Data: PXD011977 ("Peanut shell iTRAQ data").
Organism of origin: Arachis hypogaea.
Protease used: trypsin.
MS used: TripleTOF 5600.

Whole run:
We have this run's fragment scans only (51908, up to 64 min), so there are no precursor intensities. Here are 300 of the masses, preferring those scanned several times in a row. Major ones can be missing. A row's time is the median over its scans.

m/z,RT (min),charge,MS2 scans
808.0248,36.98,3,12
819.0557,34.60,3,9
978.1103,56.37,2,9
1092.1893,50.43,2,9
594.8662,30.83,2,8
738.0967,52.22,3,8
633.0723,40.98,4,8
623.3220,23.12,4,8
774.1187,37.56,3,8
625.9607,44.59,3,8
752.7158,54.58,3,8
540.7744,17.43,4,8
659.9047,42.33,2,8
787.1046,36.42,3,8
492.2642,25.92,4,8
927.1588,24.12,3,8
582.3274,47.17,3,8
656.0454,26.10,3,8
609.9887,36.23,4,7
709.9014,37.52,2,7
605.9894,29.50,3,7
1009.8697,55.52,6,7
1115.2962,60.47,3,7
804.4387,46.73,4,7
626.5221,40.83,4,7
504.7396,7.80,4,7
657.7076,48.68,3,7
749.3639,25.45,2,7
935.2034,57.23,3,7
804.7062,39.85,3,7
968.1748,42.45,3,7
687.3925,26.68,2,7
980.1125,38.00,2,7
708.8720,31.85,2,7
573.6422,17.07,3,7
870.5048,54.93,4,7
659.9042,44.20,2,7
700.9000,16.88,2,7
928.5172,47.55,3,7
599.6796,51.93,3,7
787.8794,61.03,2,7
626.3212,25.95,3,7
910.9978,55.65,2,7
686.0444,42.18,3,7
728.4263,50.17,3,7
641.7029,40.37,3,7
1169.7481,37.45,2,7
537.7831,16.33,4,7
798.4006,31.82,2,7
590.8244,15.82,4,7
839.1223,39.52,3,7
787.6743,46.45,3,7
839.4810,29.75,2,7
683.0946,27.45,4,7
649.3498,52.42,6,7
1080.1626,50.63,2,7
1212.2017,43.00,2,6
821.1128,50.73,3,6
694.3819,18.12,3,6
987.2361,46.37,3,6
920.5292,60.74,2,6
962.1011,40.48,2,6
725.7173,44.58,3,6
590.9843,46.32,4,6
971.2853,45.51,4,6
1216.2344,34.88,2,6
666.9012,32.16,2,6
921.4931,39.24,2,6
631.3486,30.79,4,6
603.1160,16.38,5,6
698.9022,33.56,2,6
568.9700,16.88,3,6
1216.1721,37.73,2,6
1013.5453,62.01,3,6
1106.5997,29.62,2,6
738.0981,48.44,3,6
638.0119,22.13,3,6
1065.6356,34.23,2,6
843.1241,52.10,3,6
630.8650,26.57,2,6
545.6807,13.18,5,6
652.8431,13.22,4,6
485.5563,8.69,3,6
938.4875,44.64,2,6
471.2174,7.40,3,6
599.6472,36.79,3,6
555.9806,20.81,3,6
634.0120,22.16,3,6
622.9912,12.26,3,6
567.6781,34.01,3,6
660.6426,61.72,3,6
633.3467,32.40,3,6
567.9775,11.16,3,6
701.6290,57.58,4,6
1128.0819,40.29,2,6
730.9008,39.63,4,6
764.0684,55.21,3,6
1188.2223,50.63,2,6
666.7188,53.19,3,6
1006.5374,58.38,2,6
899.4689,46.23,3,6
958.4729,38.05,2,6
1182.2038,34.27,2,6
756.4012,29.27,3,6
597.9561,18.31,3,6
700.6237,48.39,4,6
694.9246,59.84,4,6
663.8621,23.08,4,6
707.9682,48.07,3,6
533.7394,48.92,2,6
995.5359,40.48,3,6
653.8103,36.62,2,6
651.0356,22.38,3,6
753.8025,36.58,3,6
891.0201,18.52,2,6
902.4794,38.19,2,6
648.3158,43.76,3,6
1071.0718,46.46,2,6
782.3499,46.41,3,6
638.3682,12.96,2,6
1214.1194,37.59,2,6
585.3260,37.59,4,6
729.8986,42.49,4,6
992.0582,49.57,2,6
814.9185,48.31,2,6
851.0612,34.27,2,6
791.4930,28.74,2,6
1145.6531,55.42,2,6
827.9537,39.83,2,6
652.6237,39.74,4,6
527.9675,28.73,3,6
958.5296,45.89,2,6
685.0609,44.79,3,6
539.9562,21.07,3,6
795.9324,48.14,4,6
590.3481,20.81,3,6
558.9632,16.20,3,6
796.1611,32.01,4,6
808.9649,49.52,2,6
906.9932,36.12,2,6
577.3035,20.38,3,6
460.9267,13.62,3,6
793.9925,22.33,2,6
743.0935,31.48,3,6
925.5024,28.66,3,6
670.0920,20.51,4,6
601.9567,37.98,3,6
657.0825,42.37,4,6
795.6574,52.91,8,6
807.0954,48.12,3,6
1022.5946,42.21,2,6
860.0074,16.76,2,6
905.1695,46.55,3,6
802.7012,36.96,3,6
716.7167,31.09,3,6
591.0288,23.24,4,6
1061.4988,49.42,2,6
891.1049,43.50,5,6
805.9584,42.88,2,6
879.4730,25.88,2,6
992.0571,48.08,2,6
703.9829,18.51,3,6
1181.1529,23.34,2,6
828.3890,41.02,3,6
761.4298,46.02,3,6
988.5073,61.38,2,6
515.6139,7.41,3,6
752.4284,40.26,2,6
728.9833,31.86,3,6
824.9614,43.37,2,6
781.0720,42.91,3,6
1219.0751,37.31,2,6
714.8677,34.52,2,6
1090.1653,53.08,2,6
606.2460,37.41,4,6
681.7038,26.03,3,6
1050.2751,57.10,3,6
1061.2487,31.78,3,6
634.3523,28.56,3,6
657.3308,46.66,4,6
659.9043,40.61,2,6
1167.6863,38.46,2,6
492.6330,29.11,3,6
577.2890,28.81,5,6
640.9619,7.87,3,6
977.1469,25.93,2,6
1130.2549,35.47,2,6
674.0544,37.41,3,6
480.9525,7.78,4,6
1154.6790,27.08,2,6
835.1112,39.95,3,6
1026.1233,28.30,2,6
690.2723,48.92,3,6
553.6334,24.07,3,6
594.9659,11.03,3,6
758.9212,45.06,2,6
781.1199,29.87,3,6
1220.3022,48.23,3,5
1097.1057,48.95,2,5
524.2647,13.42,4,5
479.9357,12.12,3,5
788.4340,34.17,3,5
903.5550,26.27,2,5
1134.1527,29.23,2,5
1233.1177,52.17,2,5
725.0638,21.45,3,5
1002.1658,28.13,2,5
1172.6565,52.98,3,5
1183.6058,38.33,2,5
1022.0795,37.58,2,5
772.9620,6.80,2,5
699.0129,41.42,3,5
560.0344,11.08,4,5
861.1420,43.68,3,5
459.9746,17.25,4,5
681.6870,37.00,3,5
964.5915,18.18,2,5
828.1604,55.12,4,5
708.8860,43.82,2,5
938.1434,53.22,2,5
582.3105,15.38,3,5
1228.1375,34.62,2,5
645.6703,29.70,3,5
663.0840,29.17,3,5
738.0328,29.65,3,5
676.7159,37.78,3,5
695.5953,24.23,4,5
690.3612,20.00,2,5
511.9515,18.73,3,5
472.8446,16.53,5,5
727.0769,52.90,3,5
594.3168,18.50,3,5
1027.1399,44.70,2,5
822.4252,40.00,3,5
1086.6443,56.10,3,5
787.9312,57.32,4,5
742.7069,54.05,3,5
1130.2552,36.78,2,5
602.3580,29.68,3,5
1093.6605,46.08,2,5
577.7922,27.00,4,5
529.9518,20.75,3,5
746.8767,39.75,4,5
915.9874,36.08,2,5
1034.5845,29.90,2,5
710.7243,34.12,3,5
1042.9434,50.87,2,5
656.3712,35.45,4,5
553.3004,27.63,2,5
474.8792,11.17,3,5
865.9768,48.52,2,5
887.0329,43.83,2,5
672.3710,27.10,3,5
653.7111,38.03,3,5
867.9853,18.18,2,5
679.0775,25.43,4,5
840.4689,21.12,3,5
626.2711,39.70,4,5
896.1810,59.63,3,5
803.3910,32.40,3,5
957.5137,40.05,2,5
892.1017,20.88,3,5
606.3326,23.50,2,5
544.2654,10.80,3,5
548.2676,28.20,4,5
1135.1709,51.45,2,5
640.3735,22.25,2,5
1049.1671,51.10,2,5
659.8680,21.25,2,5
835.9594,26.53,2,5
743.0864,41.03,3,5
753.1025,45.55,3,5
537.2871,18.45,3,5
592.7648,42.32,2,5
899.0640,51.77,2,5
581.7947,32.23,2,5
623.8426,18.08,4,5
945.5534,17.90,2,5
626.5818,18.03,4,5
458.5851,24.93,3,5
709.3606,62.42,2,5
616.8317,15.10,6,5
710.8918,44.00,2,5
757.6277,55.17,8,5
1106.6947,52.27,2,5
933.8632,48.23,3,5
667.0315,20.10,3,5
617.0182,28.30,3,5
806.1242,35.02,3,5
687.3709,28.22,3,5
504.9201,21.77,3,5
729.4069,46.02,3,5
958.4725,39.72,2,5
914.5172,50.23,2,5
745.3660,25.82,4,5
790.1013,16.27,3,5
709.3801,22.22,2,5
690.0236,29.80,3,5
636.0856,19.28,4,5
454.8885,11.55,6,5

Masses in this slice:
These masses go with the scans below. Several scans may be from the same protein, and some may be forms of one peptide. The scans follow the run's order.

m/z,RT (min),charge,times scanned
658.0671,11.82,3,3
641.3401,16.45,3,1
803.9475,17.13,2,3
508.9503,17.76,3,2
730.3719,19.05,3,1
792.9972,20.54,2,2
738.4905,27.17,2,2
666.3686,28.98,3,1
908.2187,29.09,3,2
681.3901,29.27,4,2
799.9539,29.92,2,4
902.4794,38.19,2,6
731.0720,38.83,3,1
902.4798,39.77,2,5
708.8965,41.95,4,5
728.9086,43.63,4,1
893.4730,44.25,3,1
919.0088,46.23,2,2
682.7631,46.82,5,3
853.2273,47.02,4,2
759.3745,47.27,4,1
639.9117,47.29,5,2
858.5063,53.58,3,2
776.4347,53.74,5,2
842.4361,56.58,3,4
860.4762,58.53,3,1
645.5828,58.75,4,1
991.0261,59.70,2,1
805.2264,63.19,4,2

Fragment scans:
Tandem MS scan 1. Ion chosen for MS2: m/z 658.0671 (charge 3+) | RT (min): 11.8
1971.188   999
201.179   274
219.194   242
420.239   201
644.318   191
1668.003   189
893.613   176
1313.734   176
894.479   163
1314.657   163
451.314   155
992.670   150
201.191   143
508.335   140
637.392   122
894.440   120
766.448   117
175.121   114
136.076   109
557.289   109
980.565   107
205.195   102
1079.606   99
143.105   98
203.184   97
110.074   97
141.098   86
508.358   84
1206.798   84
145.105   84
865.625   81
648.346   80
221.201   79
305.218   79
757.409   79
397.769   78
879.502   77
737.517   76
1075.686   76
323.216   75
Ions assigned: 451.314 (y1 +K(+304.21)) | 508.335 (y2 +G) | 637.392 (y3 +E) | 879.502 (y5 +LE) | 980.565 (y6 +T) | 1079.606 (y7 +V) | 737.517 (b1 +(+304.21)-K(+304.21)) | 397.769 (b2(2+) +G) | 893.613 (b3 +V) | 992.670 (b4 +V) | 1206.798 (b6 +TL) | 865.625 (a3)
Sequence: (+304.21)-K(+304.21)GVVTLEEGK(+304.21)
Conf.: 0.99
Also possible: none in contention
Source protein: RuBisCO large subunit-binding protein subunit beta (Ahy_A07g036958, A0A445CHG7)

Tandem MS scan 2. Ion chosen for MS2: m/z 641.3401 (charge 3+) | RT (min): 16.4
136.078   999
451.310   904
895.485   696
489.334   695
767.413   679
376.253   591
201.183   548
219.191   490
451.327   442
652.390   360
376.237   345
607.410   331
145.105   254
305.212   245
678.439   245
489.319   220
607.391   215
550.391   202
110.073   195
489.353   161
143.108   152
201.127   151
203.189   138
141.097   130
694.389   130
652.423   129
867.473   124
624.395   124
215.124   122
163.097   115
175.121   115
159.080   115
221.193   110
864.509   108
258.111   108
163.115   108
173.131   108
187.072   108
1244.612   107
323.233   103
Ions assigned: 451.310 (y1 +K(+304.21)) | 550.391 (y2 +V) | 607.410 (y3 +G) | 678.439 (y4 +A) | 864.509 (y6 +GE) | 376.253 (b1 +(+304.21)-A) | 489.334 (b2 +L) | 652.390 (b3 +Y) | 767.413 (b4 +D) | 895.485 (b5 +Q) | 1244.612 (b8 +YGE) | 624.395 (a3) | 187.072 (internal GE) | 258.111 (internal GEA) | 136.078 (imm Y) | 305.212 (intact tag)
Sequence: (+304.21)-ALYDQYGEAGVK(+304.21)
Conf.: 0.99
Also possible: none in contention
Source protein: Chaperone protein DnaJ (Ahy_A07g037400, A0A445CIN8)

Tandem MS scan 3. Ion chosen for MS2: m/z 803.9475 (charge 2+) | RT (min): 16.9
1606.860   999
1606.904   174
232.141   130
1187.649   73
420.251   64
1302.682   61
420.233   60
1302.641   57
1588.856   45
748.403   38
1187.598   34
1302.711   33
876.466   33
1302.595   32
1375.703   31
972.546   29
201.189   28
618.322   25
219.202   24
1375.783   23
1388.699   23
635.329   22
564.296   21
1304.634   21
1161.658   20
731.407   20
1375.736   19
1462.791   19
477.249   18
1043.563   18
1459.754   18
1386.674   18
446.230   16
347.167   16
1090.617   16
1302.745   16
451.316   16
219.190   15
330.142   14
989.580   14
Ions assigned: 232.141 (y2 +GR) | 347.167 (y3 +D) | 446.230 (y4 +V) | 618.322 (y6 +TA) | 731.407 (y7 +L) | 972.546 (y9 +LQ) | 1187.649 (y12 +GSA) | 420.233 (b1 +(+304.21)-D) | 564.296 (b3 +GS) | 635.329 (b4 +A) | 748.403 (b5 +L) | 876.466 (b6 +Q) | 1090.617 (b8 +LT) | 1161.658 (b9 +A) | 1375.736 (b11 +VD) | 330.142 (y3-17) | 1606.860 (p)
Sequence: (+304.21)-DGSALQLTAVDGR
Conf.: 0.99
Also possible: none in contention
Source protein: Uncharacterized protein (Ahy_B06g079784, A0A444YG83)

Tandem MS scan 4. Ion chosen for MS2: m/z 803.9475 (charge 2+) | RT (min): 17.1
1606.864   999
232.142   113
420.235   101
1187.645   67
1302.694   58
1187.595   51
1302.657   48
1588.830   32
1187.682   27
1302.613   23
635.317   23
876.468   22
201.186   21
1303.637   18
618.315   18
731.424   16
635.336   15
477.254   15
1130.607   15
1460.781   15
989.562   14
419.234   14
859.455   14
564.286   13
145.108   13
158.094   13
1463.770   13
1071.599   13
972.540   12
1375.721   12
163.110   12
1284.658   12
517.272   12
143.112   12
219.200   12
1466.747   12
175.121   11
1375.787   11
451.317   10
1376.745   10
Same precursor as scan 3 and at about the same time. The peaks in common include that scan's b3, b4, b6, b11, y2, y6, y9 and y12.
Ions assigned: 175.121 (y1 +R) | 232.142 (y2 +G) | 517.272 (y5 +AVD) | 618.315 (y6 +T) | 859.455 (y8 +QL) | 972.540 (y9 +L) | 1130.607 (y11 +SA) | 1187.645 (y12 +G) | 420.235 (b1 +(+304.21)-D) | 477.254 (b2 +G) | 564.286 (b3 +S) | 635.336 (b4 +A) | 876.468 (b6 +LQ) | 989.562 (b7 +L) | 1375.721 (b11) | 158.094 (y1-17) | 1606.864 (p)
Sequence: (+304.21)-DGSALQLTAVDGR
Conf.: 0.99
Also possible: none in contention
Source protein: Uncharacterized protein (Ahy_B06g079784, A0A444YG83)

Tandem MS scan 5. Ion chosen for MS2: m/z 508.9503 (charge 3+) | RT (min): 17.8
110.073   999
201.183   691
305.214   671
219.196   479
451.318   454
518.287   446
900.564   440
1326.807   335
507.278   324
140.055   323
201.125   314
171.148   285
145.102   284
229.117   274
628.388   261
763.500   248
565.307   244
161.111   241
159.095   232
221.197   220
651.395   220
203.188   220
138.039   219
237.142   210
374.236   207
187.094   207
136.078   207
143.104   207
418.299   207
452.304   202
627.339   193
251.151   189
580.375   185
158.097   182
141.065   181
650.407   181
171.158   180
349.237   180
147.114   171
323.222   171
Ions assigned: 507.278 (b2 +(+304.21)-SD) | 305.214 (intact tag)
Sequence: (+304.21)-SDLNGGQLNFR
Conf.: 0.30
Also possible: something else (0.70)
Source protein: ubiquitinyl hydrolase 1 (Ahy_A05g021852, A0A444YX62), if the peptide is right

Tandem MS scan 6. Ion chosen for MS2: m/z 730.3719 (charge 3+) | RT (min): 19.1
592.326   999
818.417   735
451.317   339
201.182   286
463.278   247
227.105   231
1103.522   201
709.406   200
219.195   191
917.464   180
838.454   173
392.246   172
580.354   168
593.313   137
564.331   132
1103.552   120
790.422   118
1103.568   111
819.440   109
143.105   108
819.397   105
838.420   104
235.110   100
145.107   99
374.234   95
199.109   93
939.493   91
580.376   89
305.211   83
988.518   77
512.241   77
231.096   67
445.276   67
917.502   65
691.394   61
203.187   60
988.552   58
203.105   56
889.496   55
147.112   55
Ions assigned: 451.317 (y1 +K(+304.21)) | 580.354 (y2 +E) | 709.406 (y3 +E) | 838.454 (y4 +E) | 939.493 (y5 +T) | 392.246 (b1 +(+304.21)-S) | 463.278 (b2 +A) | 592.326 (b3 +E) | 818.417 (b5 +PE) | 917.502 (b6 +V) | 988.518 (b7 +A) | 1103.552 (b8 +D) | 691.394 (y3-18) | 445.276 (b2-18) | 564.331 (a3) | 790.422 (a5) | 889.496 (a6) | 231.096 (internal TE) | 305.211 (intact tag)
Sequence: (+304.21)-SAEPEVADFTEEEK(+304.21)
Conf.: 0.99
Also possible: none in contention
Source protein: STI1 domain-containing protein (Ahy_B01g053858, A0A445ASP6)

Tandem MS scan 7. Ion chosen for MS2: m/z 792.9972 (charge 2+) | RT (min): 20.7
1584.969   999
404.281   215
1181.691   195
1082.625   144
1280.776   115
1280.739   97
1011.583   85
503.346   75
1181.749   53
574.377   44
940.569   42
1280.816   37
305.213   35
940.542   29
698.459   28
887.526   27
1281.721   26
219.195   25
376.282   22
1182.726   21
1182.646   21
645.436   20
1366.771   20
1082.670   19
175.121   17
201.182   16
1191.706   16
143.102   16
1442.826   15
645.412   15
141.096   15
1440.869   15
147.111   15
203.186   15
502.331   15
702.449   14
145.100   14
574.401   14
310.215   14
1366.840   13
Ions assigned: 175.121 (y1 +R) | 502.331 (y4 +LIT) | 698.459 (y6 +PV) | 940.569 (y9 +GAN) | 1011.583 (y10 +A) | 1082.625 (y11 +A) | 1181.691 (y12 +V) | 404.281 (b1 +(+304.21)-V) | 503.346 (b2 +V) | 574.377 (b3 +A) | 645.412 (b4 +A) | 702.449 (b5 +G) | 887.526 (b7 +AN) | 376.282 (a1) | 1584.969 (p) | 305.213 (intact tag)
Sequence: (+304.21)-VVAAGANPVLITR
Conf.: 0.99
Also possible: none in contention
Source protein: RuBisCO large subunit-binding protein subunit beta (Ahy_A07g036958, A0A445CHG7)

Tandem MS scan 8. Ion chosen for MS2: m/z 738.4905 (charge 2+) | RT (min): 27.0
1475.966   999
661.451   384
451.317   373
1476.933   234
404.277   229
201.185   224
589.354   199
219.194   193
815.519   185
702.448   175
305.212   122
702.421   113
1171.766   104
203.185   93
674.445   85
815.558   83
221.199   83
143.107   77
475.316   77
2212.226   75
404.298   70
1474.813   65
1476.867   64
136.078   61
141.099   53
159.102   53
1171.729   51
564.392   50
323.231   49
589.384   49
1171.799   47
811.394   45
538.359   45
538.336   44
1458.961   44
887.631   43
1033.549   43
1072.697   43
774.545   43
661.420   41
Ions assigned: 451.317 (y1 +K(+304.21)) | 564.392 (y2 +L) | 661.451 (y3 +P) | 774.545 (y4 +I) | 887.631 (y5 +I) | 1072.697 (y7 +AN) | 404.277 (b1 +(+304.21)-V) | 475.316 (b2 +A) | 589.354 (b3 +N) | 702.448 (b4 +I) | 815.519 (b5 +I) | 674.445 (a4) | 1475.966 (p) | 305.212 (intact tag)
Sequence: (+304.21)-VANIIPLK(+304.21)
Conf.: 0.99
Also possible: none in contention
Source protein: Coatomer subunit delta (Ahy_A09g041969, A0A445BEC7)

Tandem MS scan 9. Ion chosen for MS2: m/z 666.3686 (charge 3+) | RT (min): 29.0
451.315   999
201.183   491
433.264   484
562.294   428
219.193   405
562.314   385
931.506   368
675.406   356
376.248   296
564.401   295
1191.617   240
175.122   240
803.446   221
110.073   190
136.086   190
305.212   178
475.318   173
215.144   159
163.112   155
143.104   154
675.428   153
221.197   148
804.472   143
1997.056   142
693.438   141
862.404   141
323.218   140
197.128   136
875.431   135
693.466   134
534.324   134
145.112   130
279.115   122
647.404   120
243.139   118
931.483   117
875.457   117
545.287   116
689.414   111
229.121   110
Ions assigned: 451.315 (y1 +K(+304.21)) | 564.401 (y2 +L) | 693.438 (y3 +E) | 433.264 (b1 +(+304.21)-Q) | 562.314 (b2 +E) | 675.406 (b3 +L) | 803.446 (b4 +Q) | 931.506 (b5 +Q) | 1191.617 (b7 +ME) | 675.428 (y3-18) | 545.287 (b2-17) | 534.324 (a2) | 647.404 (a3) | 305.212 (intact tag)
Sequence: (+304.21)-QELQQMEIELK(+304.21)
Conf.: 0.99
Also possible: none in contention
Source protein: DUF7725 domain-containing protein (Ahy_B10g103801, A0A444X467)

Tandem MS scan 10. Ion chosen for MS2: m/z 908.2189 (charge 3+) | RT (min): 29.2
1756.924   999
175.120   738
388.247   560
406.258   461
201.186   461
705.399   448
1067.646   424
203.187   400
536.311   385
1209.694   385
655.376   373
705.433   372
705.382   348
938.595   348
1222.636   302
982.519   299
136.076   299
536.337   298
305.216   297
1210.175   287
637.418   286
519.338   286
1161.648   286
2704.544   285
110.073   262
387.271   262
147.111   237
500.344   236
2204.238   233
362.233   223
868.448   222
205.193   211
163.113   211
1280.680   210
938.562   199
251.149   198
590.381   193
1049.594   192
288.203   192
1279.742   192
Ions assigned: 175.120 (y1 +R) | 288.203 (y2 +L) | 387.271 (y3 +V) | 637.418 (y5 +HL) | 938.562 (y8 +STL) | 2204.238 (y16) | 406.258 (b1 +(+304.21)-T) | 519.338 (b2 +L) | 590.381 (b3 +A) | 705.399 (b4 +D) | 982.519 (b6 +YN) | 1049.594 (y9-18) | 1209.694 (b16-17(2+)) | 110.073 (imm H) | 136.076 (imm Y)
Sequence: (+304.21)-TLADYNIQK(+304.21)ESTLHLVLR
Conf.: 0.99
Also possible: none in contention
Source protein: Polyubiquitin (Ahy_A03g015035, A0A445A4C5)

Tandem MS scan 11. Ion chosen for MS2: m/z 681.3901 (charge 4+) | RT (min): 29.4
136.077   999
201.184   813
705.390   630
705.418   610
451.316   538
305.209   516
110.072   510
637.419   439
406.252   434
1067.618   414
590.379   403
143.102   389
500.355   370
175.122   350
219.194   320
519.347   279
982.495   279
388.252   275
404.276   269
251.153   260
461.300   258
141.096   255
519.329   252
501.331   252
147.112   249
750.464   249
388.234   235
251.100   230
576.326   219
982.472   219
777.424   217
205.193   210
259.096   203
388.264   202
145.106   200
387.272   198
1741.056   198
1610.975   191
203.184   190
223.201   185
The same neutral mass as scan 10, at another charge and at about the same time. The peaks in common include scan 10's b1, b2, b3, y1, y3 and y5.
Ions assigned: 175.122 (y1 +R) | 387.272 (y3 +VL) | 500.355 (y4 +L) | 637.419 (y5 +H) | 1067.618 (y9) | 750.464 (y10(2+) +K(+304.21)) | 1741.056 (y12 +IQ) | 406.252 (b1 +(+304.21)-T) | 519.347 (b2 +L) | 590.379 (b3 +A) | 705.418 (b4 +D) | 1610.975 (y11-17) | 501.331 (b2-18) | 110.072 (imm H) | 136.077 (imm Y)
Sequence: (+304.21)-TLADYNIQK(+304.21)ESTLHLVLR
Conf.: 0.99
Also possible: none in contention
Source protein: Polyubiquitin (Ahy_A03g015035, A0A445A4C5)

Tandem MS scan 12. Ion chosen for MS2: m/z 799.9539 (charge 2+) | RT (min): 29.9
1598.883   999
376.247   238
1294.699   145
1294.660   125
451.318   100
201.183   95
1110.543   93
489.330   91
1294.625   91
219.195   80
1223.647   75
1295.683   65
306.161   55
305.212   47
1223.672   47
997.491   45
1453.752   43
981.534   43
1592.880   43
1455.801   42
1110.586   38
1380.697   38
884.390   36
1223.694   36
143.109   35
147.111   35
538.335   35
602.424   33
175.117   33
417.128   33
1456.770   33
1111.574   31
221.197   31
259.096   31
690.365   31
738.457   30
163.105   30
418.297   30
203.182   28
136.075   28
Ions assigned: 175.117 (y1 +R) | 306.161 (y2 +M) | 884.390 (y7) | 997.491 (y8 +L) | 1110.543 (y9 +L) | 1223.647 (y10 +I) | 376.247 (b1 +(+304.21)-A) | 489.330 (b2 +I) | 602.424 (b3 +L) | 1598.883 (p) | 136.075 (imm Y) | 305.212 (intact tag)
Sequence: (+304.21)-AILLTQGYEMR
Conf.: 0.99
Also possible: none in contention
Source protein: Cell division cycle 5-like protein (Ahy_B02g060369, A0A445AID6)

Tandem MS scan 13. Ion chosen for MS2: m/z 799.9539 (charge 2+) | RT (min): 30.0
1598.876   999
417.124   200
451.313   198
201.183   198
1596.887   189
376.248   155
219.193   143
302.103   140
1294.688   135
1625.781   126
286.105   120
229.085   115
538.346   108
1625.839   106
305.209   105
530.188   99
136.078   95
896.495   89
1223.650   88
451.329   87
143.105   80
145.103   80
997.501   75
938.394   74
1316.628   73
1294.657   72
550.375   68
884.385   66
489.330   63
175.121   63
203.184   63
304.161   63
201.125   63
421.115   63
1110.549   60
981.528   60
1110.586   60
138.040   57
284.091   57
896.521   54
Same precursor as scan 12 and at about the same time. Recurring here: scan 12's b1, b2, y1, y7, y9 and y10.
Ions assigned: 175.121 (y1 +R) | 884.385 (y7) | 1110.549 (y9 +LL) | 1223.650 (y10 +I) | 376.248 (b1 +(+304.21)-A) | 489.330 (b2 +I) | 1598.876 (p) | 136.078 (imm Y) | 305.209 (intact tag)
Sequence: (+304.21)-AILLTQGYEMR
Conf.: 0.90
Also possible: none in contention
Source protein: Cell division cycle 5-like protein (Ahy_B02g060369, A0A445AID6)

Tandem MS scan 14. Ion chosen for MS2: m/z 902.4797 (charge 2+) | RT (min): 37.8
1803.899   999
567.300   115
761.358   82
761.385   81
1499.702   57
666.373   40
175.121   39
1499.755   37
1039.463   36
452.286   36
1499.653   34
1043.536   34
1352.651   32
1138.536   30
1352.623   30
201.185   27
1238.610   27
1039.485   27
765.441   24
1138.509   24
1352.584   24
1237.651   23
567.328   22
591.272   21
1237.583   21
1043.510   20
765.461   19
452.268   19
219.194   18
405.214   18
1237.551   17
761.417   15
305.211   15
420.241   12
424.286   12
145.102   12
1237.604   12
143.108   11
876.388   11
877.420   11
Ions assigned: 175.121 (y1 +R) | 405.214 (y3 +TE) | 591.272 (y5 +GE) | 761.385 (y7 +AV) | 1039.463 (y9 +YD) | 1138.536 (y10 +V) | 1237.604 (y11 +V) | 1352.623 (y12 +D) | 452.286 (b1 +(+304.21)-F) | 567.300 (b2 +D) | 666.373 (b3 +V) | 765.441 (b4 +V) | 1043.536 (b6 +YD) | 424.286 (a1) | 1803.899 (p) | 305.211 (intact tag)
Sequence: (+304.21)-FDVVYDAVGETER
Conf.: 0.99
Also possible: none in contention
Source protein: Enoyl reductase (ER) domain-containing protein (Ahy_A06g029967, A0A445CUR8)

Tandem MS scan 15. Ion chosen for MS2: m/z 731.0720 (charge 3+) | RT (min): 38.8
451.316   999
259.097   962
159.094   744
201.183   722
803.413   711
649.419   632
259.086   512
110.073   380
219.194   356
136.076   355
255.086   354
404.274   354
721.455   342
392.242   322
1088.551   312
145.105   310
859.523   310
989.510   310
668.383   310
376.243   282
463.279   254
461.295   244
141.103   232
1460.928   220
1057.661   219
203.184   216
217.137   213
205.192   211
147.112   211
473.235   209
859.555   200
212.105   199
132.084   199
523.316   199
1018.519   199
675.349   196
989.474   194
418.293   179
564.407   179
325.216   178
Ions assigned: 451.316 (y1 +K(+304.21)) | 649.419 (y3 +PT) | 325.216 (y3(2+)) | 859.555 (y5 +PL) | 392.242 (b1 +(+304.21)-S) | 463.279 (b2 +A) | 675.349 (b4 +PD) | 803.413 (b5 +Q) | 989.510 (b6 +W) | 1088.551 (b7 +V) | 159.094 (imm W)
Sequence: (+304.21)-SAPDQWVMLPLPTK(+304.21)
Conf.: 0.99
Also possible: none in contention
Source protein: Importin N-terminal domain-containing protein (Ahy_A05g022162, A0A445CZU0)

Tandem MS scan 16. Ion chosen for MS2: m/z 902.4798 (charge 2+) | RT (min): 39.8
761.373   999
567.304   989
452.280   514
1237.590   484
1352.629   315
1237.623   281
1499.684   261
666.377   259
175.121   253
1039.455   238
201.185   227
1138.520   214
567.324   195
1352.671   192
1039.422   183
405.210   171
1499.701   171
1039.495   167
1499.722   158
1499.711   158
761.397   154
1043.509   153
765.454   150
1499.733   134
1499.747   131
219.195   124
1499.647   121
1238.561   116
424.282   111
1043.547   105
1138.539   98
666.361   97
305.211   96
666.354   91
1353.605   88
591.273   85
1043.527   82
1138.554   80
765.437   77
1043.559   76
Same precursor as scan 14, but 2 min later. Shared peaks include that scan's y1, y3, y5, y7, y9, y10, y11 and y12.
Ions assigned: 175.121 (y1 +R) | 405.210 (y3 +TE) | 591.273 (y5 +GE) | 761.373 (y7 +AV) | 1039.455 (y9 +YD) | 1138.539 (y10 +V) | 1237.590 (y11 +V) | 1352.629 (y12 +D) | 452.280 (b1 +(+304.21)-F) | 567.304 (b2 +D) | 666.377 (b3 +V) | 765.437 (b4 +V) | 1043.527 (b6 +YD) | 424.282 (a1) | 305.211 (intact tag)
Sequence: (+304.21)-FDVVYDAVGETER
Conf.: 0.99
Also possible: none in contention
Source protein: Enoyl reductase (ER) domain-containing protein (Ahy_A06g029967, A0A445CUR8)

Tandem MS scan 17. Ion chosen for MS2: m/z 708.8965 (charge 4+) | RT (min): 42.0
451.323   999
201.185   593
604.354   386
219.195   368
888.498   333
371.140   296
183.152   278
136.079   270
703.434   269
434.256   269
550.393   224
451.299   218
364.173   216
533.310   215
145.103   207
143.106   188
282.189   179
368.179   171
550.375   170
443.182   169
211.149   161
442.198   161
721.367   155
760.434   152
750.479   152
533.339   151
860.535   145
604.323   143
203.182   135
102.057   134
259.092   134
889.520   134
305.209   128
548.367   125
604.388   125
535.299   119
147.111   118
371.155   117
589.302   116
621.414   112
Ions assigned: 451.323 (y1 +K(+304.21)) | 550.393 (y2 +V) | 621.414 (y3 +A) | 750.479 (y4 +E) | 434.256 (b1 +(+304.21)-E) | 604.354 (b3 +VA) | 703.434 (b4 +V) | 888.498 (b6 +GQ) | 604.388 (y3-17)
Sequence: (+304.21)-EVAVGQPIAITVEDAGDIEAVK(+304.21)
Conf.: 0.90
Also possible: none in contention
Source protein: Acetyltransferase component of pyruvate dehydrogenase complex (Ahy_B09g098673, A0A444XRV9)

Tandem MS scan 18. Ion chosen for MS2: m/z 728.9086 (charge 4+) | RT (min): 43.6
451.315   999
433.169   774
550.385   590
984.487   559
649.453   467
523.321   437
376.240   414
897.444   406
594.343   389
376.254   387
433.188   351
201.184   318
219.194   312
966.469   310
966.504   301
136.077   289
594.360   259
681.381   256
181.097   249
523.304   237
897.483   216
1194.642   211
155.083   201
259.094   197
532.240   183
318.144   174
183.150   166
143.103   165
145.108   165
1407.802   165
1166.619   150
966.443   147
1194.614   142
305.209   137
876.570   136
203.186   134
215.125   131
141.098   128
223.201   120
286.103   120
Ions assigned: 451.315 (y1 +K(+304.21)) | 550.385 (y2 +V) | 649.453 (y3 +V) | 876.570 (y6 +AGV) | 1407.802 (y11) | 376.254 (b1 +(+304.21)-A) | 523.321 (b2 +F) | 594.360 (b3 +A) | 681.381 (b4 +S) | 984.487 (b7 +TDS) | 1194.642 (b9 +PL) | 966.469 (b7-18) | 155.083 (internal PG) | 318.144 (internal PGY) | 433.169 (internal PGYD) | 532.240 (internal PGYDV) | 136.077 (imm Y)
Sequence: (+304.21)-AFASTDSPLPTIPGYDVAGVVVK(+304.21)
Conf.: 0.99
Also possible: none in contention
Source protein: a variant or close relative of Enoyl reductase (ER) domain-containing protein (Ahy_A06g029967, A0A445CUR8)

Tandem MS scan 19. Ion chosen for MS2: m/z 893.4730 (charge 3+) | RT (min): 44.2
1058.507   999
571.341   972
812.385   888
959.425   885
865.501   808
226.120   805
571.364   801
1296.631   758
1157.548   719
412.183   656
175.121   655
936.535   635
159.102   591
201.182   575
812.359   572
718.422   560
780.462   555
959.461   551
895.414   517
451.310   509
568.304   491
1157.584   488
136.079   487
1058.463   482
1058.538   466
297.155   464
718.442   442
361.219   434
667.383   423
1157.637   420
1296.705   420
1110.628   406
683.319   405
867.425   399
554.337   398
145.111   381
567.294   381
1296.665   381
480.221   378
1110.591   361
Ions assigned: 175.121 (y1 +R) | 361.219 (y3 +SV) | 571.364 (y5 +PI) | 718.422 (y6 +F) | 865.501 (y7 +F) | 936.535 (y8 +A) | 1110.591 (y10 +SS) | 1296.665 (y12 +AD) | 812.385 (b5) | 959.461 (b6 +F) | 1058.507 (b7 +V) | 1157.584 (b8 +V) | 554.337 (y5-17) | 297.155 (internal PQA) | 412.183 (internal PQAD)
Sequence: (+304.21)-SGSM(+15.99)EFVVPQADSSAFFPISVR
Conf.: 0.99
Also possible: none in contention
Source protein: Coatomer subunit delta (Ahy_A09g041969, A0A445BEC7)

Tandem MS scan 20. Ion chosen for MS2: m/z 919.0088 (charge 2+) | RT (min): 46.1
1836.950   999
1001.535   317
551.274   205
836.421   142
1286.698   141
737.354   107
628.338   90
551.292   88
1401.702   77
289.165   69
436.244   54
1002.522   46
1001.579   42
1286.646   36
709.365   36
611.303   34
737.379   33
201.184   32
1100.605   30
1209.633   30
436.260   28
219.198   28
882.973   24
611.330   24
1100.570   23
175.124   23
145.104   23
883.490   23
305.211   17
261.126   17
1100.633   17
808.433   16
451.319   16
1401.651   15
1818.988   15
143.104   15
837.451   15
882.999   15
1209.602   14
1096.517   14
Ions assigned: 289.165 (y2 +NR) | 628.338 (y5 +PLE) | 1001.535 (y8 +PYI) | 1100.605 (y9 +V) | 1286.698 (y10 +W) | 1401.702 (y11 +D) | 436.260 (b1 +(+304.21)-M) | 551.274 (b2 +D) | 737.354 (b3 +W) | 836.421 (b4 +V) | 1096.517 (b6 +PY) | 1209.633 (b7 +I) | 611.303 (y5-17) | 709.365 (a3) | 808.433 (a4) | 1836.950 (p) | 305.211 (intact tag)
Sequence: (+304.21)-MDWVPYIPLENR
Conf.: 0.99
Also possible: none in contention
Source protein: Protein HEAT INTOLERANT 4-like (Ahy_B03g063484, A0A444ZXA3)

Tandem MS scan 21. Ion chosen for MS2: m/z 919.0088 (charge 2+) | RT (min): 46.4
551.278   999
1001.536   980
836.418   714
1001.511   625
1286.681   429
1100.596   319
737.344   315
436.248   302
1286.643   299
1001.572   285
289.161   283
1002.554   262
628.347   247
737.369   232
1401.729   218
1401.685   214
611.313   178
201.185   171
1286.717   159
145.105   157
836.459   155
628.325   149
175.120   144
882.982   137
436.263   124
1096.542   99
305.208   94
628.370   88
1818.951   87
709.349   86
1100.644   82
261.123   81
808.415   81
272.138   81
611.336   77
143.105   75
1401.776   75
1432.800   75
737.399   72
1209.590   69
Same precursor as scan 20 and at about the same time. Recurring here: scan 20's b4, b6, y2, y5, y8, y9, y10 and y11.
Ions assigned: 175.120 (y1 +R) | 289.161 (y2 +N) | 628.347 (y5 +PLE) | 1001.536 (y8 +PYI) | 1100.596 (y9 +V) | 1286.681 (y10 +W) | 1401.729 (y11 +D) | 436.248 (b1 +(+304.21)-M) | 551.278 (b2 +D) | 737.369 (b3 +W) | 836.418 (b4 +V) | 1096.542 (b6 +PY) | 272.138 (y2-17) | 611.313 (y5-17) | 1401.776 (b9-18) | 261.123 (internal PY)
Sequence: (+304.21)-MDWVPYIPLENR
Conf.: 0.99
Also possible: none in contention
Source protein: Protein HEAT INTOLERANT 4-like (Ahy_B03g063484, A0A444ZXA3)

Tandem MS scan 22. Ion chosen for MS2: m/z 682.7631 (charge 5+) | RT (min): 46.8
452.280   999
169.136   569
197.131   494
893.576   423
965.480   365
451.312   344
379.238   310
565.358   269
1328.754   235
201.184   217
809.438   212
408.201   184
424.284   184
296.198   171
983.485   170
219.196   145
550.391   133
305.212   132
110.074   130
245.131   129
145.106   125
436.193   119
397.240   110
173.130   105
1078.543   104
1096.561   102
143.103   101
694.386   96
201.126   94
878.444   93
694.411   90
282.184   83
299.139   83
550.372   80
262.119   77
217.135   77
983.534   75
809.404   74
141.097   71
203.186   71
Ions assigned: 451.312 (y1 +K(+304.21)) | 550.391 (y2 +V) | 893.576 (y5 +PFV) | 1328.754 (y9) | 452.280 (b1 +(+304.21)-F) | 565.358 (b2 +I) | 694.411 (b3 +E) | 809.438 (b4 +D) | 983.485 (b6 +SS) | 878.444 (b5-18) | 965.480 (b6-18) | 424.284 (a1) | 262.119 (internal FN) | 296.198 (internal PVV) | 397.240 (internal SIPV) | 436.193 (internal PSNH) | 110.074 (imm H) | 305.212 (intact tag)
Sequence: (+304.21)-FIEDSSIPVVTVFNNDPSNHPFVVK(+304.21)
Conf.: 0.90
Also possible: none in contention
Source protein: Protein disulfide-isomerase (Ahy_A07g033739, A0A445C9Y8)

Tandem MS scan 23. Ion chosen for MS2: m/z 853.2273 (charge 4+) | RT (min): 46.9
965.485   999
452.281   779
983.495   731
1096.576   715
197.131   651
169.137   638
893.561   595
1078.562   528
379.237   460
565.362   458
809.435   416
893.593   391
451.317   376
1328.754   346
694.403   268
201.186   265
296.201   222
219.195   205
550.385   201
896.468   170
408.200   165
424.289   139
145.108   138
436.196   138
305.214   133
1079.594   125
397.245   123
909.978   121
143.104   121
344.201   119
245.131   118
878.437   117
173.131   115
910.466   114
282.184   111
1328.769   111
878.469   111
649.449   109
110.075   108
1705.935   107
The same neutral mass as scan 22, at another charge and at about the same time. Shared peaks include scan 22's b2, b3, b4, b6, y1, y2, y5 and y9.
Ions assigned: 451.317 (y1 +K(+304.21)) | 550.385 (y2 +V) | 649.449 (y3 +V) | 893.561 (y5 +PF) | 1328.769 (y9) | 909.978 (y13(2+)) | 452.281 (b1 +(+304.21)-F) | 565.362 (b2 +I) | 694.403 (b3 +E) | 809.435 (b4 +D) | 896.468 (b5 +S) | 983.495 (b6 +S) | 1096.576 (b7 +I) | 878.469 (b5-18) | 965.485 (b6-18) | 1078.562 (b7-18) | 424.289 (a1) | 397.245 (internal SIPV) | 436.196 (internal PSNH) | 305.214 (intact tag)
Sequence: (+304.21)-FIEDSSIPVVTVFNNDPSNHPFVVK(+304.21)
Conf.: 0.99
Also possible: none in contention
Source protein: Protein disulfide-isomerase (Ahy_A07g033739, A0A445C9Y8)

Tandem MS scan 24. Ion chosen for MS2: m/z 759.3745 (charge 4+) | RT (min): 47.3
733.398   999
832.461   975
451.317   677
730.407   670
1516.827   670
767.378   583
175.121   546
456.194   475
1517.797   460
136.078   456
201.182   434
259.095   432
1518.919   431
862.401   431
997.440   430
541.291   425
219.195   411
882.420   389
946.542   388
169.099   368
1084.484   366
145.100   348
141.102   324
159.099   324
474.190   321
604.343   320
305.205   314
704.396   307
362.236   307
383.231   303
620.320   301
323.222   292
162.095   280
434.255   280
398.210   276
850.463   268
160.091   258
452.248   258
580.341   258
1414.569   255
Ions assigned: 175.121 (y1 +R) | 620.320 (y5) | 767.378 (y6 +F) | 882.420 (y7 +D) | 997.440 (y8 +N(+0.98)) | 1084.484 (y9 +S) | 733.398 (b4) | 832.461 (b5 +V)
Sequence: (+304.21)-VAEEVIFGEENVTTGASN(+0.98)DFMQVSR
Conf.: 0.85
Also possible: something else (0.15)
Source protein: Uncharacterized protein (Ahy_B06g079784, A0A444YG83)

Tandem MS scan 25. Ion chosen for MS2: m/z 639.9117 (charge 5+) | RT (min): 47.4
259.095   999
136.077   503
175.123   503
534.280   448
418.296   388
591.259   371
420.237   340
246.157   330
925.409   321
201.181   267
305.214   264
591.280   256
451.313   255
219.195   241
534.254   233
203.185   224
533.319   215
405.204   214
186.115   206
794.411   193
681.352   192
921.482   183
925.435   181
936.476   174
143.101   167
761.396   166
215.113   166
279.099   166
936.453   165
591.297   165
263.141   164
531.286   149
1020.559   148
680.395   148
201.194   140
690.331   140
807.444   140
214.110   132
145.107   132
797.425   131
Ions assigned: 405.204 (y3 +TER) | 534.254 (y4 +E) | 591.280 (y5 +G) | 690.331 (y6 +V) | 420.237 (b1 +(+304.21)-D) | 534.280 (b2 +N) | 681.352 (b3 +F) | 925.409 (b5 +ED) | 1020.559 (internal PEK(+304.21)FDV) | 136.077 (imm Y) | 305.214 (intact tag)
Sequence: (+304.21)-DNFEDLPEK(+304.21)FDVVYDAVGETER
Conf.: 0.90
Also possible: none in contention
Source protein: Enoyl reductase (ER) domain-containing protein (Ahy_A06g029967, A0A445CUR8)

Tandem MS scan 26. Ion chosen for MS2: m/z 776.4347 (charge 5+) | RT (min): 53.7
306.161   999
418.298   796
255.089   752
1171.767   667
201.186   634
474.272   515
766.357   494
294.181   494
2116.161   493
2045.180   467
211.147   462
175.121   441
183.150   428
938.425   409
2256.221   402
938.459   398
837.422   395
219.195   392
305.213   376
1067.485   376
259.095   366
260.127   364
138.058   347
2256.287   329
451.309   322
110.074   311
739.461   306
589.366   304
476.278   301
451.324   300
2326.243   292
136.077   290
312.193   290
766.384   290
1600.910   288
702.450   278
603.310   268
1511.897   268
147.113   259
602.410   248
Ions assigned: 175.121 (y1 +R) | 474.272 (y4 +GLE) | 603.310 (y5 +E) | 766.384 (y6 +Y) | 837.422 (y7 +A) | 938.459 (y8 +T) | 1067.485 (y9 +E) | 418.298 (b1 +(+304.21)-L) | 602.410 (b3 +LA) | 1171.767 (b5 +HK(+304.21)) | 2256.287 (b16-17) | 294.181 (internal PLT-18) | 312.193 (internal PLT) | 110.074 (imm H) | 136.077 (imm Y) | 305.213 (intact tag)
Sequence: (+304.21)-LLAHK(+304.21)PQNLSFGEAASLPLTIETAYEGLER via the M+1 peak
Conf.: 0.40
Also possible: (+304.21)-LLAHK(+304.21)PQN(+0.98)LSFGEAASLPLTIETAYEGLER (0.40); (+304.21)-LLAHK(+304.21)PQ(+0.98)NLSFGEAASLPLTIETAYEGLER (0.10)
Source protein: Enoyl reductase (ER) domain-containing protein (Ahy_A06g029967, A0A445CUR8)

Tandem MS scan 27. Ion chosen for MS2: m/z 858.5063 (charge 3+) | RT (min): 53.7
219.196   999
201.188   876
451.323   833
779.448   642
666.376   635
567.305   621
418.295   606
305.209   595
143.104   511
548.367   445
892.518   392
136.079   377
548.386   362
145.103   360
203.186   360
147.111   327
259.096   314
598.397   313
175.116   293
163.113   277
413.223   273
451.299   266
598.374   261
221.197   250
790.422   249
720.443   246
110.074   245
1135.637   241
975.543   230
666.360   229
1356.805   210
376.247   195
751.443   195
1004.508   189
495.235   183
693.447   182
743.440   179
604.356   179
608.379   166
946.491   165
Ions assigned: 451.323 (y1 +K(+304.21)) | 598.397 (y2 +F) | 975.543 (y5 +YVD) | 418.295 (b1 +(+304.21)-L) | 1356.805 (b6) | 743.440 (b7(2+) +E)
Sequence: (+304.21)-LFK(+304.21)PFDELYVDFK(+304.21)
Conf.: 0.99
Also possible: none in contention
Source protein: Protein disulfide-isomerase (Ahy_A07g033739, A0A445C9Y8)

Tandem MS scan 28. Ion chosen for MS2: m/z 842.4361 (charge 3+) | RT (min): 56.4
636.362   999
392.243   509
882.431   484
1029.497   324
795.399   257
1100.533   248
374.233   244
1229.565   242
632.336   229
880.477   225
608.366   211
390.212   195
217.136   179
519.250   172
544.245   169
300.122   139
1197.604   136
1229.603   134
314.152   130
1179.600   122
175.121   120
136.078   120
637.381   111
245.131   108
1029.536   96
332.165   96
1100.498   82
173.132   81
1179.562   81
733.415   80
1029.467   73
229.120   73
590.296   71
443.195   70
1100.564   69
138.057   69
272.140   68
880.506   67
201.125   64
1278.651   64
Ions assigned: 175.121 (y1 +R) | 390.212 (y3 +TN) | 519.250 (y4 +E) | 632.336 (y5 +L) | 795.399 (y6 +Y) | 882.431 (y7 +S) | 1029.497 (y8 +F) | 1100.533 (y9 +A) | 1229.565 (y10 +E) | 392.243 (b1 +(+304.21)-S) | 636.362 (b3 +PF) | 733.415 (b4 +P) | 880.477 (b5 +F) | 1197.604 (b8 +SET) | 1179.600 (b8-18) | 1278.651 (b9-18) | 608.366 (a3) | 136.078 (imm Y)
Sequence: (+304.21)-SPFPFSETVEAFSYLETNR
Conf.: 0.99
Also possible: none in contention
Source protein: Enoyl reductase (ER) domain-containing protein (Ahy_A06g029967, A0A445CUR8)

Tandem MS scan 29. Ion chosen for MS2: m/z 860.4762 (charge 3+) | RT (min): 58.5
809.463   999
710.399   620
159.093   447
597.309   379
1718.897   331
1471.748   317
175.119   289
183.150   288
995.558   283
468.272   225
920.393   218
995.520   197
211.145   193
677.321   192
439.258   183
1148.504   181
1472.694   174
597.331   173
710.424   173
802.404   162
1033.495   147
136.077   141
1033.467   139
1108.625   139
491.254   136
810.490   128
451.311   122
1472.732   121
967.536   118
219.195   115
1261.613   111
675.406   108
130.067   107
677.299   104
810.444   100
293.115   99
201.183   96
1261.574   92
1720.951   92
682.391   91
Ions assigned: 175.119 (y1 +R) | 491.254 (y4 +STQ) | 677.321 (y6 +GE) | 920.393 (y8 +NE) | 1033.495 (y9 +L) | 1148.504 (y10 +D) | 1261.613 (y11 +L) | 1471.748 (y13 +PI) | 468.272 (b1 +(+304.21)-Y) | 597.309 (b2 +E) | 710.399 (b3 +L) | 809.463 (b4 +V) | 995.558 (b5 +W) | 1108.625 (b6 +I) | 682.391 (a3) | 183.150 (internal IP-28) | 211.145 (internal IP) | 136.077 (imm Y) | 159.093 (imm W)
Sequence: (+304.21)-YELVWIPILDLNEGESTQR
Conf.: 0.99
Also possible: none in contention
Source protein: Protein SIEVE ELEMENT OCCLUSION B (Ahy_B06g084955, A0A444YT49)

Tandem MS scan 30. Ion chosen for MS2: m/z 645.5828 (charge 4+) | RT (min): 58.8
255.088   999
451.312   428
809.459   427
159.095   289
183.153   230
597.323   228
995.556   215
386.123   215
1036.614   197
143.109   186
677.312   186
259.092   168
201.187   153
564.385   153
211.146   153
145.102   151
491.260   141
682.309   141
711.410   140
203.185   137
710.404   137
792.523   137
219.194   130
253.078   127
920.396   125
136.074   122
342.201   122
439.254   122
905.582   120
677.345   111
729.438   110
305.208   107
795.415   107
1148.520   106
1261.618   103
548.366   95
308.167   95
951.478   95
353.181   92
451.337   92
The same neutral mass as scan 29, in a different charge state and at about the same time. The peaks in common include that scan's b3, b4, b5, y4, y6, y8, y10 and y11.
Ions assigned: 491.260 (y4) | 677.312 (y6 +GE) | 920.396 (y8 +NE) | 1148.520 (y10 +DL) | 1261.618 (y11 +L) | 597.323 (b2 +(+304.21)-YE) | 710.404 (b3 +L) | 809.459 (b4 +V) | 995.556 (b5 +W) | 342.201 (internal ELV) | 439.254 (internal PILD) | 136.074 (imm Y)
Sequence: (+304.21)-YELVWIPILDLNEGESTQR
Conf.: 0.99
Also possible: none in contention
Source protein: Protein SIEVE ELEMENT OCCLUSION B (Ahy_B06g084955, A0A444YT49)

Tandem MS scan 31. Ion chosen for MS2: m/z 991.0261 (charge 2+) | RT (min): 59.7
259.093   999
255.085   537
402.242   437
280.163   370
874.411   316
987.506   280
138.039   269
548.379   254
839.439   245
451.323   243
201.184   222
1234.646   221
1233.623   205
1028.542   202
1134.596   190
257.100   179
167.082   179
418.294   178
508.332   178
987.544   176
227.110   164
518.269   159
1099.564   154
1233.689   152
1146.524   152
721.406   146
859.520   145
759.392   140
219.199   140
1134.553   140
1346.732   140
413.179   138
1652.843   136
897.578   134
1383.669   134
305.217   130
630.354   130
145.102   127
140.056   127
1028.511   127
Ions assigned: 402.242 (y4) | 630.354 (y6 +ID) | 759.392 (y7 +E) | 874.411 (y8 +D) | 987.506 (y9 +I) | 1134.596 (y10 +F) | 1233.623 (y11 +V) | 1346.732 (y12 +I)
Sequence: (+304.21)-APC(+57.02)IVFIDEIDAVGR via the M+2 peak
Conf.: 0.99
Also possible: none in contention
Source protein: Uncharacterized protein (Ahy_B06g079784, A0A444YG83)

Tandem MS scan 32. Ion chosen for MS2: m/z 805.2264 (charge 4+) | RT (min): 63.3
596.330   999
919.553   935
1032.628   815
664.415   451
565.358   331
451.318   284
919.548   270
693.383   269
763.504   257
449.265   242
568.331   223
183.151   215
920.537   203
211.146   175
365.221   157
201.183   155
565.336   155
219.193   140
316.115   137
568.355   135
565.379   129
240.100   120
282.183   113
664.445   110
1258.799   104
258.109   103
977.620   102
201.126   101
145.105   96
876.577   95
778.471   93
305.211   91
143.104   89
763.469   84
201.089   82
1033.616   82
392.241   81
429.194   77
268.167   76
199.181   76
Ions assigned: 451.318 (y1 +K(+304.21)) | 565.358 (y2 +N) | 664.415 (y3 +V) | 763.504 (y4 +V) | 876.577 (y5 +L) | 977.620 (y6 +T) | 1258.799 (y9 +PLA) | 392.241 (b1 +(+304.21)-S) | 449.265 (b2 +G) | 596.330 (b3 +F) | 693.383 (b4 +P) | 919.553 (b6 +IL) | 1032.628 (b7 +I) | 568.331 (a3) | 258.109 (internal EQ) | 429.194 (internal IAED) | 305.211 (intact tag)
Sequence: (+304.21)-SGFPILIIAEDIEQEPLATLVVNK(+304.21)
Conf.: 0.99
Also possible: none in contention
Source protein: RuBisCO large subunit-binding protein subunit beta (Ahy_A07g036958, A0A445CHG7)

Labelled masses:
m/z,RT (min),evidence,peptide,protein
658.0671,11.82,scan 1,(+304.21)-K(+304.21)GVVTLEEGK(+304.21),RuBisCO large subunit-binding protein subunit beta (A0A445CHG7)
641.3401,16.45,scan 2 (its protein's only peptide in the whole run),(+304.21)-ALYDQYGEAGVK(+304.21),Chaperone protein DnaJ (A0A445CIN8) (rests on one peptide)
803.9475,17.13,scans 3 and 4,(+304.21)-DGSALQLTAVDGR,Uncharacterized protein (A0A444YG83)
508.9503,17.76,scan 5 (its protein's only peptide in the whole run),(+304.21)-SDLNGGQLNFR (only a guess),"ubiquitinyl hydrolase 1 (A0A444YX62), if the peptide is right (rests on one peptide)"
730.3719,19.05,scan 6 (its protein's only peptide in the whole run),(+304.21)-SAEPEVADFTEEEK(+304.21),STI1 domain-containing protein (A0A445ASP6) (rests on one peptide)
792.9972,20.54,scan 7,(+304.21)-VVAAGANPVLITR,RuBisCO large subunit-binding protein subunit beta (A0A445CHG7)
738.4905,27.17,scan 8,(+304.21)-VANIIPLK(+304.21),Coatomer subunit delta (A0A445BEC7)
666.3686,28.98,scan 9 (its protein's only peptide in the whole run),(+304.21)-QELQQMEIELK(+304.21),DUF7725 domain-containing protein (A0A444X467) (rests on one peptide)
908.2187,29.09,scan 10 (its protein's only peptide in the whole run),(+304.21)-TLADYNIQK(+304.21)ESTLHLVLR,Polyubiquitin (A0A445A4C5) (rests on one peptide)
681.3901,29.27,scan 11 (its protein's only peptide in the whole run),(+304.21)-TLADYNIQK(+304.21)ESTLHLVLR,Polyubiquitin (A0A445A4C5) (rests on one peptide)
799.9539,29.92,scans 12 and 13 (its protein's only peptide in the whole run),(+304.21)-AILLTQGYEMR,Cell division cycle 5-like protein (A0A445AID6) (rests on one peptide)
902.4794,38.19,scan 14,(+304.21)-FDVVYDAVGETER,Enoyl reductase (ER) domain-containing protein (A0A445CUR8)
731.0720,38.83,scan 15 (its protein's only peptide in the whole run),(+304.21)-SAPDQWVMLPLPTK(+304.21),Importin N-terminal domain-containing protein (A0A445CZU0) (rests on one peptide)
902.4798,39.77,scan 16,(+304.21)-FDVVYDAVGETER,Enoyl reductase (ER) domain-containing protein (A0A445CUR8)
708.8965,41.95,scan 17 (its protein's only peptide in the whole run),(+304.21)-EVAVGQPIAITVEDAGDIEAVK(+304.21),Acetyltransferase component of pyruvate dehydrogenase complex (A0A444XRV9) (rests on one peptide)
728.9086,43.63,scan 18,(+304.21)-AFASTDSPLPTIPGYDVAGVVVK(+304.21),a variant or close relative of Enoyl reductase (ER) domain-containing protein (A0A445CUR8)
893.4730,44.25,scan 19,(+304.21)-SGSM(+15.99)EFVVPQADSSAFFPISVR,Coatomer subunit delta (A0A445BEC7)
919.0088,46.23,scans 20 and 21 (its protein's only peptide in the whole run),(+304.21)-MDWVPYIPLENR,Protein HEAT INTOLERANT 4-like (A0A444ZXA3) (rests on one peptide)
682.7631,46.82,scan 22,(+304.21)-FIEDSSIPVVTVFNNDPSNHPFVVK(+304.21),Protein disulfide-isomerase (A0A445C9Y8)
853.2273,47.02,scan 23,(+304.21)-FIEDSSIPVVTVFNNDPSNHPFVVK(+304.21),Protein disulfide-isomerase (A0A445C9Y8)
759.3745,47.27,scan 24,(+304.21)-VAEEVIFGEENVTTGASN(+0.98)DFMQVSR,Uncharacterized protein (A0A444YG83)
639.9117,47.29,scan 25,(+304.21)-DNFEDLPEK(+304.21)FDVVYDAVGETER,Enoyl reductase (ER) domain-containing protein (A0A445CUR8)
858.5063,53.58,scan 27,(+304.21)-LFK(+304.21)PFDELYVDFK(+304.21),Protein disulfide-isomerase (A0A445C9Y8)
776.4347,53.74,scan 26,(+304.21)-LLAHK(+304.21)PQNLSFGEAASLPLTIETAYEGLER via the M+1 peak (modification uncertain),Enoyl reductase (ER) domain-containing protein (A0A445CUR8)
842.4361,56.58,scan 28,(+304.21)-SPFPFSETVEAFSYLETNR,Enoyl reductase (ER) domain-containing protein (A0A445CUR8)
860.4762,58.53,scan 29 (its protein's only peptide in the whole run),(+304.21)-YELVWIPILDLNEGESTQR,Protein SIEVE ELEMENT OCCLUSION B (A0A444YT49) (rests on one peptide)
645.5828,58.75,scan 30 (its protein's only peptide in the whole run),(+304.21)-YELVWIPILDLNEGESTQR,Protein SIEVE ELEMENT OCCLUSION B (A0A444YT49) (rests on one peptide)
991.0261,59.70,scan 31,(+304.21)-APC(+57.02)IVFIDEIDAVGR via the M+2 peak,Uncharacterized protein (A0A444YG83)
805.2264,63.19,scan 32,(+304.21)-SGFPILIIAEDIEQEPLATLVVNK(+304.21),RuBisCO large subunit-binding protein subunit beta (A0A445CHG7)

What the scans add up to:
- Scans 1, 7 and 32: 3 peptides of RuBisCO large subunit-binding protein subunit beta (Ahy_A07g036958, A0A445CHG7). These scans cover residues 163-175, 228-237 and 299-322 of its 602 residues.
- Scans 3, 4, 24 and 31: 3 peptides of Uncharacterized protein (Ahy_B06g079784, A0A444YG83). These scans cover residues 1485-1497, 1681-1695 and 1914-1938 of its 2043 residues.
- Scans 8 and 19: 2 peptides of Coatomer subunit delta (Ahy_A09g041969, A0A445BEC7). These scans cover residues 468-489 and 501-508 of its 529 residues.
- Scans 14, 16, 18, 25, 26 and 28: 5 peptides of Enoyl reductase (ER) domain-containing protein (Ahy_A06g029967, A0A445CUR8) or of its close relatives.
- Scans 22, 23 and 27: 2 peptides of Protein disulfide-isomerase (Ahy_A07g033739, A0A445C9Y8). These scans cover residues 219-231 and 241-265 of its 509 residues.